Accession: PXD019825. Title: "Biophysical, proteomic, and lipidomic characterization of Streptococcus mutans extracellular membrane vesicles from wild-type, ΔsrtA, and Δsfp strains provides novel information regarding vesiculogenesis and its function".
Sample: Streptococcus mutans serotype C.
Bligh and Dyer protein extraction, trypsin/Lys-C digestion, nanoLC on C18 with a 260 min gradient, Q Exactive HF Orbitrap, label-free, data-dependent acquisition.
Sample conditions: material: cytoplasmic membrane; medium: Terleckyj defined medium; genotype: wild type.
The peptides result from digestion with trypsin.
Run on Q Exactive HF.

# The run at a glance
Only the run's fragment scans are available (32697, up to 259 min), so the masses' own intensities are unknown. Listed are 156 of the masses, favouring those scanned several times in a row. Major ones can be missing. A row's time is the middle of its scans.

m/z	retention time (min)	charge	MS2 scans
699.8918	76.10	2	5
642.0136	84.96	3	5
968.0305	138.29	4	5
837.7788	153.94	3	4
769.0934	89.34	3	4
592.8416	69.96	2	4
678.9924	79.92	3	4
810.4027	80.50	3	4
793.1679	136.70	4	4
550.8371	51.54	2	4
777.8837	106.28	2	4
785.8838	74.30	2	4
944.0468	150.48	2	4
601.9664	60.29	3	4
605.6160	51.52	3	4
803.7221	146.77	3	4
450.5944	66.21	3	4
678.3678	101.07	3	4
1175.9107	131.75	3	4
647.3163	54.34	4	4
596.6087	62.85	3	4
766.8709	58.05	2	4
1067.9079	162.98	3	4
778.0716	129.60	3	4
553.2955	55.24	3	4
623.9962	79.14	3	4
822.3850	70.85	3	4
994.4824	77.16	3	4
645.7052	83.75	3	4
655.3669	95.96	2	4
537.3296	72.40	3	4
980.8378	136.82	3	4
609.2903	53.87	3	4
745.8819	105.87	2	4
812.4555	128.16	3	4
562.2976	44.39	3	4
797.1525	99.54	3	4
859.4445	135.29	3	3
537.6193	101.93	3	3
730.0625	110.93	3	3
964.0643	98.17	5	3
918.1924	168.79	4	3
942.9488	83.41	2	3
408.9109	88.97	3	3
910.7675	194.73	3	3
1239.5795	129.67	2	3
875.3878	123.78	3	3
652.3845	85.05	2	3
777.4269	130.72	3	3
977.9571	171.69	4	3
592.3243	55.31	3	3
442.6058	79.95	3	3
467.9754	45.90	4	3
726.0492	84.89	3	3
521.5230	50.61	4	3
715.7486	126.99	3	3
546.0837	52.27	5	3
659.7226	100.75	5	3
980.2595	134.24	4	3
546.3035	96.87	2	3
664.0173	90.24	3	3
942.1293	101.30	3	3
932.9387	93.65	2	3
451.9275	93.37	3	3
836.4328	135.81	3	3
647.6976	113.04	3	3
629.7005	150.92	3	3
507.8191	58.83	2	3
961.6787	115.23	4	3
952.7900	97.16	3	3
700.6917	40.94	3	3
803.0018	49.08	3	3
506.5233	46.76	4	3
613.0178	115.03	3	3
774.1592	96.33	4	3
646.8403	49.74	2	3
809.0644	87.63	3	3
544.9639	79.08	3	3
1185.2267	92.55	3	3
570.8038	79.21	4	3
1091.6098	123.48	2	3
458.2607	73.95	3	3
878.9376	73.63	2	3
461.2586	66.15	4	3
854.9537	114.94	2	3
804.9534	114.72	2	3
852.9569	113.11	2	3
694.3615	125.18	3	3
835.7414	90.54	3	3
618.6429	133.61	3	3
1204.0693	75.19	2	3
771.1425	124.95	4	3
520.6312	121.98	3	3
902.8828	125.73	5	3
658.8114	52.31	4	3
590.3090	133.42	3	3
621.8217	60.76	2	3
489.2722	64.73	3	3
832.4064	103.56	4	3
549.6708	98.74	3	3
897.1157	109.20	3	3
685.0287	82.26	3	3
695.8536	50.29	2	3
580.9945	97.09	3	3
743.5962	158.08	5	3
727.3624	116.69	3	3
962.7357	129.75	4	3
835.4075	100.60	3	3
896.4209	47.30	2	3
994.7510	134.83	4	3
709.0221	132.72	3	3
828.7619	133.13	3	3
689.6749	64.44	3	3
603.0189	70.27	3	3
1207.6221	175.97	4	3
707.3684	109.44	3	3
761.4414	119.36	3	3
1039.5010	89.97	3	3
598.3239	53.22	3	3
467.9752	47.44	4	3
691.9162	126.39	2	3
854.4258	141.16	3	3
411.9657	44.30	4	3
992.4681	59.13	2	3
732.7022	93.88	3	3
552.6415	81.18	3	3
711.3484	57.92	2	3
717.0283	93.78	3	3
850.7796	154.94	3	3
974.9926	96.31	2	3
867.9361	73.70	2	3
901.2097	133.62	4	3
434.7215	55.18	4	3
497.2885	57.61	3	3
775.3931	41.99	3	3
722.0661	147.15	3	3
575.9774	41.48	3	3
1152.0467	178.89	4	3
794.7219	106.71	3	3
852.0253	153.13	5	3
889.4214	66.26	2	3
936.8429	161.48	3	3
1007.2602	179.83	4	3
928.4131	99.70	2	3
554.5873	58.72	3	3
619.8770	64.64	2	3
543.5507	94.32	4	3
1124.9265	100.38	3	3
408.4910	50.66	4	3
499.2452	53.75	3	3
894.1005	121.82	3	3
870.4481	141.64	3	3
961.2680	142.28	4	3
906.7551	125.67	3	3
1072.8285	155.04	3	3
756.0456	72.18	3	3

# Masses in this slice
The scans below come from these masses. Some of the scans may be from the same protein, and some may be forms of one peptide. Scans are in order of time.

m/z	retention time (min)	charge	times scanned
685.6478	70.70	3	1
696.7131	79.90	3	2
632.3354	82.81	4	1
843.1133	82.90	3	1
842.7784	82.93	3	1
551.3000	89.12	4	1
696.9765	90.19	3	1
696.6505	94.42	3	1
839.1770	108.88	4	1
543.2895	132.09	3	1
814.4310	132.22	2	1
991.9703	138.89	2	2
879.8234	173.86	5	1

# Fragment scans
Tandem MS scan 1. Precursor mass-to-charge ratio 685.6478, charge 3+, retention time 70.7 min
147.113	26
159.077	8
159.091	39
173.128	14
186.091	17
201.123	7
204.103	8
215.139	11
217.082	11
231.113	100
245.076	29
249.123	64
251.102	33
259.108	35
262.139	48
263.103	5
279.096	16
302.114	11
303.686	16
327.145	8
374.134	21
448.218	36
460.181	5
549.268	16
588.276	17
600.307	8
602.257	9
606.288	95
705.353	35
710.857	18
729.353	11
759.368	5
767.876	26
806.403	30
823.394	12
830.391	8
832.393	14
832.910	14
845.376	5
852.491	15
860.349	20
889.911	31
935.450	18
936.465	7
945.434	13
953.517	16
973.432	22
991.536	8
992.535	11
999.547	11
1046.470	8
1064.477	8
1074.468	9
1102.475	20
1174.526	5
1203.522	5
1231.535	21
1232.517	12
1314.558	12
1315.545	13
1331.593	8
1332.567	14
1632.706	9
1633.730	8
Fragment annotation:
147.11  y1
262.14  y2
448.22  y3
549.27  y4
606.29  y5
705.35  y6
806.40  y7
935.45  y8
1064.48  y9
710.86  y12^2+
767.88  y13^2+
832.39  y14^2+
889.91  y15^2+
588.28  y5-18
1046.47  y9-18
759.37  y13-17^2+
823.39  y14-18^2+
259.11  b2-18
374.13  b3-18
860.35  b7-18
973.43  b8-18
1102.48  b9-18
1231.54  b10-18
1232.52  b10-17
1332.57  b11-18
249.12  a2
159.08  internal-GT
173.13  internal-TV-28
201.12  internal-TV
217.08  internal-DE-28
245.08  internal-DE
263.10  internal-FD
302.11  internal-WD
460.18  internal-GTWD
159.09  immonium W
Candidate sequences:
1. EFDENSRLEETVGTWDK (0.99)

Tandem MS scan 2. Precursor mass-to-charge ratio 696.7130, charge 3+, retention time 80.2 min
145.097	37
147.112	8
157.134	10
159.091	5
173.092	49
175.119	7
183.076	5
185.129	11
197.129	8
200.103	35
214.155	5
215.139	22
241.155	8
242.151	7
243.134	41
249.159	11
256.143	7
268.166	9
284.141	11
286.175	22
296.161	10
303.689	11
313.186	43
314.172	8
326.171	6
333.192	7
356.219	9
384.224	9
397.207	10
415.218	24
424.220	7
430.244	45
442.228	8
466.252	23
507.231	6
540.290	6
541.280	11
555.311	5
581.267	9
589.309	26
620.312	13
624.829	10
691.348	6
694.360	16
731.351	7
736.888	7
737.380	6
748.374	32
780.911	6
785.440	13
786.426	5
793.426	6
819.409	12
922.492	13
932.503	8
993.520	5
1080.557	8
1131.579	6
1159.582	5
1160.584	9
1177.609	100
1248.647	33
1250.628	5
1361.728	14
Fragment annotation:
147.11  y1
333.19  y2
430.24  y3
922.49  y7
993.52  y8
1080.56  y9
1177.61  y10
589.31  y10^2+
1248.65  y11
624.83  y11^2+
1361.73  y12
780.91  y14^2+
173.09  b2
286.18  b3
415.22  b4
540.29  y4-18
541.28  y4-17
1160.58  y10-17
736.89  y13-17^2+
268.17  b3-18
397.21  b4-18
145.10  a2
157.13  internal-AI-28
185.13  internal-AI
200.10  internal-AQ
214.16  internal-QL-28
215.14  internal-IE-28
242.15  internal-QL
243.13  internal-IE
256.14  internal-PW-28
284.14  internal-PW
296.16  internal-AIE-18
313.19  internal-IAQ
314.17  internal-AIE
356.22  internal-IEI
384.22  internal-AQLA
442.23  internal-EIAQ
507.23  internal-PSAHN
620.31  internal-PSAHNI
159.09  immonium W
Candidate sequences:
1. TAIEIAQLAPSAHNIQPWK (0.99)

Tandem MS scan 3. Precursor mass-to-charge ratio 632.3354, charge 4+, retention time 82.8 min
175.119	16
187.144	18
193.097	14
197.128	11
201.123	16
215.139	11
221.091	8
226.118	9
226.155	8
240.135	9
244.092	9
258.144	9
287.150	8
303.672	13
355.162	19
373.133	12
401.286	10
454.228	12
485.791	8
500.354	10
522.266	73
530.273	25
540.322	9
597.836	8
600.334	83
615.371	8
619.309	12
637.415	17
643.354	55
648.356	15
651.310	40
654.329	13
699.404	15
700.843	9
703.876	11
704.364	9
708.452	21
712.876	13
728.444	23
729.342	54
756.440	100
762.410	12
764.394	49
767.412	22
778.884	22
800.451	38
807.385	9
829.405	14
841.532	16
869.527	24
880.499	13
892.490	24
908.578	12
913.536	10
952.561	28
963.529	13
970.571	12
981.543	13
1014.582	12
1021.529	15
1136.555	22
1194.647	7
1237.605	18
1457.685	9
Fragment annotation:
175.12  y1
522.27  y4
651.31  y5
764.39  y6
892.49  y7
1021.53  y8
1136.56  y9
1237.61  y10
619.31  y10^2+
700.84  y11^2+
1457.69  y12
729.34  y12^2+
778.88  y13^2+
829.41  y14^2+
530.27  b4
643.35  b5
756.44  b6
869.53  b7
970.57  b8
485.79  b8^2+
287.15  b2-17
952.56  b8-18
728.44  a6
841.53  a7
187.14  internal-IT-28
193.10  internal-GY-28
197.13  internal-IT-18
201.12  internal-TV
215.14  internal-IT
221.09  internal-GY
240.14  internal-EK-18
258.14  internal-EK
Candidate sequences:
1. FRPELLITVGYTDEKIEPSYR (0.99)
Another precursor seems to contribute: APKPMELLTITVPQEVK, 3+, precursor 632.03. Ions: y5 600.33, b6 654.33, y6 699.40, b7 767.41, y7 800.45, b8 880.50, y8 913.54, b9 981.54, y9 1014.58

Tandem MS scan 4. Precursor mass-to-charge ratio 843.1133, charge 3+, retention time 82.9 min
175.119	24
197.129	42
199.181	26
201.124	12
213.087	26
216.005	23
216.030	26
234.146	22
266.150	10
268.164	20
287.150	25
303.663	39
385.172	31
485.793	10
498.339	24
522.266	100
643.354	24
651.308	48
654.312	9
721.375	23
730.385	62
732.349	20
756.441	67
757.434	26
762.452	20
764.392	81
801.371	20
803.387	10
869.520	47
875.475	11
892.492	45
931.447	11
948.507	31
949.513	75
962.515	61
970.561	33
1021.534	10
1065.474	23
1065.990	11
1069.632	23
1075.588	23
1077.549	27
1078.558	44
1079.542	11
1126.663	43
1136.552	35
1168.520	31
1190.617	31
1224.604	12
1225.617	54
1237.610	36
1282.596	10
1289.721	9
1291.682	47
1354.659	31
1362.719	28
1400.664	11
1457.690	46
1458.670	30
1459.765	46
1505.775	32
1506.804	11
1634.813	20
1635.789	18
Fragment annotation:
175.12  y1
522.27  y4
651.31  y5
764.39  y6
892.49  y7
1021.53  y8
1136.55  y9
1237.61  y10
1400.66  y11
1457.69  y12
643.35  b5
756.44  b6
869.52  b7
970.56  b8
485.79  b8^2+
1069.63  b9
1126.66  b10
1289.72  b11
1505.78  b13
1634.81  b14
875.48  y7-17
287.15  b2-17
201.12  internal-TV
Candidate sequences:
1. FRPELLITVGYTDEKIEPSYR with an M+1 precursor (0.99)

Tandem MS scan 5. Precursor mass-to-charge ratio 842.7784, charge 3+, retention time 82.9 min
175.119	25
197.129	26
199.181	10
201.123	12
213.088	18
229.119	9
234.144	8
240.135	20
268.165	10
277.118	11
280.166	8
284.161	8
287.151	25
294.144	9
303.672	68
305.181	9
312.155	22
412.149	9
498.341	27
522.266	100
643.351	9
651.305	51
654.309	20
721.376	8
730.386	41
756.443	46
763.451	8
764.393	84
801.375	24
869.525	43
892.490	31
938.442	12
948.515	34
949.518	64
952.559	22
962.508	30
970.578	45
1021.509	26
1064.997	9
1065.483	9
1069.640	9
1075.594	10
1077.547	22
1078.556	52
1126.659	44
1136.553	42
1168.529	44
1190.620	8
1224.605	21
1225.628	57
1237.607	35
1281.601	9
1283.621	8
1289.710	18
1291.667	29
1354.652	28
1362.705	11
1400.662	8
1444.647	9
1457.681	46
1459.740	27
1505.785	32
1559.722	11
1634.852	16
The same neutral mass as scan 3, in a different charge state and at about the same time. Shared peaks include that scan's y1, y4, y5, y6, y7, y9, y10 and y12.
Fragment annotation:
175.12  y1
522.27  y4
651.31  y5
764.39  y6
892.49  y7
1136.55  y9
1237.61  y10
1400.66  y11
1457.68  y12
643.35  b5
756.44  b6
869.53  b7
970.58  b8
1069.64  b9
1126.66  b10
1289.71  b11
1505.79  b13
1634.85  b14
287.15  b2-17
952.56  b8-18
Candidate sequences:
1. FRPELLITVGYTDEKIEPSYR (0.99)
Another precursor seems to contribute: ISPVAQNDAANYITEHFGAEYSK, 3+, precursor 842.40. Ions: b2 201.12, y2 234.14, y6 654.31, y7 801.38, y8 938.44, y10 1168.53, y11 1281.60

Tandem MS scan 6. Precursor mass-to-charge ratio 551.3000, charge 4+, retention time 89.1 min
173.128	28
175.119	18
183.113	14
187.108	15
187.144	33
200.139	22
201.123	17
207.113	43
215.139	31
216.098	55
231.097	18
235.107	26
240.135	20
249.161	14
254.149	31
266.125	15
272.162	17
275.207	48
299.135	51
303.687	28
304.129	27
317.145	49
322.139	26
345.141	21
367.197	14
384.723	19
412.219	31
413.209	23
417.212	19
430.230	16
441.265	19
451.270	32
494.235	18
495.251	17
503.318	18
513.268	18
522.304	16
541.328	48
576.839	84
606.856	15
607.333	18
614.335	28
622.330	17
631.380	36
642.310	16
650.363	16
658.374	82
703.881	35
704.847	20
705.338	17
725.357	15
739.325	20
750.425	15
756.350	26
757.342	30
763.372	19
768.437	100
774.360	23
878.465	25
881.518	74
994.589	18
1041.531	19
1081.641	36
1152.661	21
Fragment annotation:
275.21  y2
503.32  y4
631.38  y5
768.44  y6
384.72  y6^2+
881.52  y7
441.27  y7^2+
994.59  y8
1081.64  y9
541.33  y9^2+
1152.66  y10
576.84  y10^2+
658.37  y11^2+
216.10  b2
317.15  b3
430.23  b4
774.36  b7
750.43  y6-18
878.47  y15-17^2+
299.14  b3-18
412.22  b4-18
413.21  b4-17
513.27  b5-18
642.31  b6-18
756.35  b7-18
757.34  b7-17
173.13  internal-SI-28
183.11  internal-SI-18
187.14  internal-TI-28
201.12  internal-SI
207.11  internal-YA-28
215.14  internal-TI
231.10  internal-TE
235.11  internal-YA
254.15  internal-ASI-18
266.13  internal-HQ
272.16  internal-ASI
304.13  internal-YAS-18
322.14  internal-YAS
345.14  internal-TEN
494.24  internal-HQVE
Candidate sequences:
1. TNTITENIYASIIHQVEKK (0.99)

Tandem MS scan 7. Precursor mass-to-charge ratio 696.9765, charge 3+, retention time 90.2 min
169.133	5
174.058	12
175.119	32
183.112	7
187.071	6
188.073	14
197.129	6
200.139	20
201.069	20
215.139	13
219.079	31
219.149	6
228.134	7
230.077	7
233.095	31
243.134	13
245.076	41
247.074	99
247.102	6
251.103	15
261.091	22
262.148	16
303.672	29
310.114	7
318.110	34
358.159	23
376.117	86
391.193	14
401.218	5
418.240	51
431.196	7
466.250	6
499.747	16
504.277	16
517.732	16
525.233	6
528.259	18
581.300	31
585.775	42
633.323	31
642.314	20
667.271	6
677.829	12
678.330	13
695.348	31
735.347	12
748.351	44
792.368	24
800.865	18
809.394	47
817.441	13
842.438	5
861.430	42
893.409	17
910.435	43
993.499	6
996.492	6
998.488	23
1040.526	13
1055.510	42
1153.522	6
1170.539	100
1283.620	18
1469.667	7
Fragment annotation:
175.12  y1
391.19  y3
504.28  y4
633.32  y5
748.35  y6
861.43  y7
998.49  y8
499.75  y8^2+
1055.51  y9
528.26  y9^2+
1170.54  y10
585.78  y10^2+
1283.62  y11
642.31  y11^2+
677.83  y12^2+
735.35  y13^2+
800.87  y14^2+
247.07  b2
376.12  b3
219.08  a2
187.07  internal-DA
215.14  internal-EL-28
243.13  internal-EL
245.08  internal-DE
310.11  internal-N[Deamidated]GH
318.11  internal-MDA
358.16  internal-DEL
431.20  internal-LMDA
678.33  y12^2+ isotope
Candidate sequences:
1. MDELMDALN[Deamidated]GHLDEISER (0.99)

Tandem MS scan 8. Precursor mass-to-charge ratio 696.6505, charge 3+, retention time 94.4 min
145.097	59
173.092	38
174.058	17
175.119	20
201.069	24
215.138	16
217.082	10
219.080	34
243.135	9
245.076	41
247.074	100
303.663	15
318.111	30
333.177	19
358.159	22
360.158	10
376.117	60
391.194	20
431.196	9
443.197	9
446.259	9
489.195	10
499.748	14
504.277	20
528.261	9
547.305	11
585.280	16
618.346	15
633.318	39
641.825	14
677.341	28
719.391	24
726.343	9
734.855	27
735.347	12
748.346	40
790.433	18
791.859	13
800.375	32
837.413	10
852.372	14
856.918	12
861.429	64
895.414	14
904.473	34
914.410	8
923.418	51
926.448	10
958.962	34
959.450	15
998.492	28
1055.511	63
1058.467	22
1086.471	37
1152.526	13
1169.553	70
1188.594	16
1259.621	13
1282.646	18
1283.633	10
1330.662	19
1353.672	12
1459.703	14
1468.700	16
Relative to scan 7, the neutral mass is about 0.98 Da lighter. Shared peaks include that scan's y4, y5, y6, y7, y8, y8^2+, y9 and y9^2+. Moved by the same mass, divided by the ion's charge: that scan's y10 to 1169.55, y10^2+ to 585.28, y11 to 1282.65, y11^2+ to 641.83, y12^2+ to 677.34.
Fragment annotation:
175.12  y1
391.19  y3
504.28  y4
633.32  y5
748.35  y6
861.43  y7
998.49  y8
499.75  y8^2+
1055.51  y9
528.26  y9^2+
1169.55  y10
585.28  y10^2+
1282.65  y11
641.83  y11^2+
1353.67  y12
677.34  y12^2+
1468.70  y13
734.86  y13^2+
800.38  y14^2+
856.92  y15^2+
247.07  b2
376.12  b3
1152.53  y10-17
726.34  y13-17^2+
791.86  y14-17^2+
219.08  a2
215.14  internal-EL-28
217.08  internal-SE
243.14  internal-EL
245.08  internal-DE
318.11  internal-MDA
358.16  internal-DEL
360.16  internal-LMD
431.20  internal-LMDA
Candidate sequences:
1. MDELMDALNGHLDEISER (0.99)

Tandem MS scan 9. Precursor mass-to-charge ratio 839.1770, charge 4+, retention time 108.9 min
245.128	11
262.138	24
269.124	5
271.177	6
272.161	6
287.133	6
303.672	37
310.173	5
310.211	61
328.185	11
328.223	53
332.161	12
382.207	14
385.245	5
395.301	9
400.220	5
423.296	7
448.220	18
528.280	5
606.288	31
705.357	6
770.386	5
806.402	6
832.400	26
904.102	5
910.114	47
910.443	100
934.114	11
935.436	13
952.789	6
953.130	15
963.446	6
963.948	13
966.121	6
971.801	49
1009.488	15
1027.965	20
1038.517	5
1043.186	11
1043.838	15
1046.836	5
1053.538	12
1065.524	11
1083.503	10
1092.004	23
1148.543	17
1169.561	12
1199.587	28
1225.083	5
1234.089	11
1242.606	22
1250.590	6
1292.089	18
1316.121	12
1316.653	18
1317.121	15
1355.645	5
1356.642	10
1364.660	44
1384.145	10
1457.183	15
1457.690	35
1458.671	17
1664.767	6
Relative to scan 1, the neutral mass is about 1298.76 Da heavier. Shared peaks include scan 1's y2, y3, y5, y6, y7, y8 and y14^2+.
Fragment annotation:
262.14  y2
448.22  y3
606.29  y5
705.36  y6
806.40  y7
935.44  y8
832.40  y14^2+
963.45  y16^2+
1027.97  y17^2+
1092.00  y18^2+
1148.54  y19^2+
1242.61  y21^2+
1316.12  y22^2+
1364.66  y23^2+
910.11  y23^3+
952.79  y25^3+
1457.18  y26^2+
971.80  y26^3+
1009.49  y27^3+
1043.19  y28^3+
328.22  b3
1316.65  y11-17
1083.50  y18-17^2+
1234.09  y21-17^2+
1355.65  y23-18^2+
310.21  b3-18
423.30  b4-18
245.13  internal-PF
272.16  internal-TIG
332.16  internal-PFS
385.25  internal-ITIG
528.28  internal-RLEE
910.44  y23^3+ isotope
953.13  y25^3+ isotope
963.95  y16^2+ isotope
1457.69  y26^2+ isotope
Candidate sequences:
1. LITIGGAPFSTLKEFDENSRLEETVGTWDK (0.99)

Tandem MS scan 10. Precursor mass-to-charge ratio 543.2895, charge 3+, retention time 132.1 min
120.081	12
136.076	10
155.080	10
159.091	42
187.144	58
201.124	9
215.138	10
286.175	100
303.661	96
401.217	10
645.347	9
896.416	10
Fragment annotation:
286.18  y3
215.14  b2
401.22  b3
645.35  b5
187.14  a2
155.08  internal-PG
159.09  immonium W
Candidate sequences:
1. TIWMLQAELGQAPGL (0.90)

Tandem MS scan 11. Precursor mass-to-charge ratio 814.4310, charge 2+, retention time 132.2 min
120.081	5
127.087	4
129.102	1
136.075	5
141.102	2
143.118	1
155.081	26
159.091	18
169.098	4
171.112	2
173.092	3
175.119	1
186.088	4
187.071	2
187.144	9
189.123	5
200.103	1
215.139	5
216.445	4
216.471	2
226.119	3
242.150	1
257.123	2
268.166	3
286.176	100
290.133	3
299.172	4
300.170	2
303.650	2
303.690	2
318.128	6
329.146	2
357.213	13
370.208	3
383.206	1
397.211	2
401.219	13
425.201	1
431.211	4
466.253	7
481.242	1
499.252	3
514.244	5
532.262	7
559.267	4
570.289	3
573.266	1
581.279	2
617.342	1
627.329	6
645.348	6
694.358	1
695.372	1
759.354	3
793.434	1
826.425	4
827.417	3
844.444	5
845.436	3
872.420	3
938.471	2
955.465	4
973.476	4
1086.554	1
Same neutral mass as scan 10, in a different charge state and at about the same time. Shared peaks include that scan's b2, b3, b5 and y3.
Fragment annotation:
189.12  y2
286.18  y3
357.21  y4
215.14  b2
401.22  b3
532.26  b4
645.35  b5
844.44  b7
973.48  b8
1086.55  b9
171.11  y2-18
268.17  y3-18
383.21  b3-18
514.24  b4-18
627.33  b5-18
826.43  b7-18
827.42  b7-17
955.47  b8-18
187.14  a2
127.09  internal-PG-28
141.10  internal-AP-28
155.08  internal-PG
169.10  internal-AP
186.09  internal-GQ
200.10  internal-QA
226.12  internal-APG
242.15  internal-LQ
257.12  internal-GQA
290.13  internal-WM-28
299.17  internal-LGQ
300.17  internal-IW
318.13  internal-WM
329.15  internal-QAE
370.21  internal-LGQA
431.21  internal-IWM
559.27  internal-WMLQ
159.09  immonium W
Candidate sequences:
1. TIWMLQAELGQAPGL (0.99)

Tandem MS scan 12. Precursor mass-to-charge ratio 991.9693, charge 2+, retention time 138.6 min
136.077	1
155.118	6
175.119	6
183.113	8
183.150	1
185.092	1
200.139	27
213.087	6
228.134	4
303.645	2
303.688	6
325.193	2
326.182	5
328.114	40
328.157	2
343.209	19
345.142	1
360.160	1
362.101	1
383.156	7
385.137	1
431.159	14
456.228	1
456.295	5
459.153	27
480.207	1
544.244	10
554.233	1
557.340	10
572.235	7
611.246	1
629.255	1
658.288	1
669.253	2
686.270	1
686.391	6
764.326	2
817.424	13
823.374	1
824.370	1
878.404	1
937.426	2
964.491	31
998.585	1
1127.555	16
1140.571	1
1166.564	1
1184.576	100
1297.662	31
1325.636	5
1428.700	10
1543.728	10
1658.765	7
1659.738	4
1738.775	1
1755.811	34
Fragment annotation:
175.12  y1
343.21  y3
456.30  y4
557.34  y5
686.39  y6
817.42  y7
964.49  y8
1127.56  y9
1184.58  y10
1297.66  y11
1428.70  y12
1543.73  y13
1658.77  y14
1755.81  y15
878.40  y15^2+
228.13  b2
326.18  y3-17
1166.56  y10-18
1738.78  y15-17
669.25  b6-17
200.14  a2
185.09  internal-PD-28
213.09  internal-PD
328.11  internal-PDD
360.16  internal-DMI
362.10  internal-DDM
459.15  internal-PDDM
572.24  internal-PDDMI
136.08  immonium Y
Candidate sequences:
1. NLPDDMIGYFMETLPAR (0.99)

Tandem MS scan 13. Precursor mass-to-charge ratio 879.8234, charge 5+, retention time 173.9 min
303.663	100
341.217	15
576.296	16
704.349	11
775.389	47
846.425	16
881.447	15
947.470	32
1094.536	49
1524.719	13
Fragment annotation:
576.30  y5
704.35  y6
775.39  y7
846.43  y8
947.47  y9
1094.54  y10
341.22  b3
881.45  b7
Candidate sequences:
1. LVQVYDYLSSLYQVGLDVTDEEGDAVSNDIFTAAQTEAQK (0.60)

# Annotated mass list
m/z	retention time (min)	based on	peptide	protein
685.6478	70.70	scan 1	EFDENSRLEETVGTWDK	dps
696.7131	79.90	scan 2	TAIEIAQLAPSAHNIQPWK	Nitroreductase (Q8DTT3)
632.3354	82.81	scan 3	FRPELLITVGYTDEKIEPSYR	Nitroreductase (Q8DTT3)
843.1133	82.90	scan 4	FRPELLITVGYTDEKIEPSYR with an M+1 precursor	Nitroreductase (Q8DTT3)
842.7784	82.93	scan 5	FRPELLITVGYTDEKIEPSYR	Nitroreductase (Q8DTT3)
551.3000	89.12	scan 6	TNTITENIYASIIHQVEKK	dps
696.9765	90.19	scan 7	MDELMDALN[Deamidated]GHLDEISER	dps
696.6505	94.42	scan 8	MDELMDALNGHLDEISER	dps
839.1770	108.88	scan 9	LITIGGAPFSTLKEFDENSRLEETVGTWDK	dps
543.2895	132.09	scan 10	TIWMLQAELGQAPGL	dps
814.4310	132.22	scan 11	TIWMLQAELGQAPGL	dps
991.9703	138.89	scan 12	NLPDDMIGYFMETLPAR	Nitroreductase (Q8DTT3)
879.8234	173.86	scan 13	LVQVYDYLSSLYQVGLDVTDEEGDAVSNDIFTAAQTEAQK (uncertain)	a variant or close relative of dps, if the peptide is right

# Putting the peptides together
- Scans 1, 6, 7, 8, 9, 10 and 11: 5 peptides of DNA protection during starvation protein (dps, Q9KWH3). These scans cover residues 2-20, 65-112 and 161-175 of its 175 residues. Scan 13 may belong here too.
- Scans 2, 3, 4, 5 and 12: 3 peptides of Nitroreductase (SMU_1240c, Q8DTT3). These scans cover residues 28-46, 98-114 and 170-190 of its 200 residues.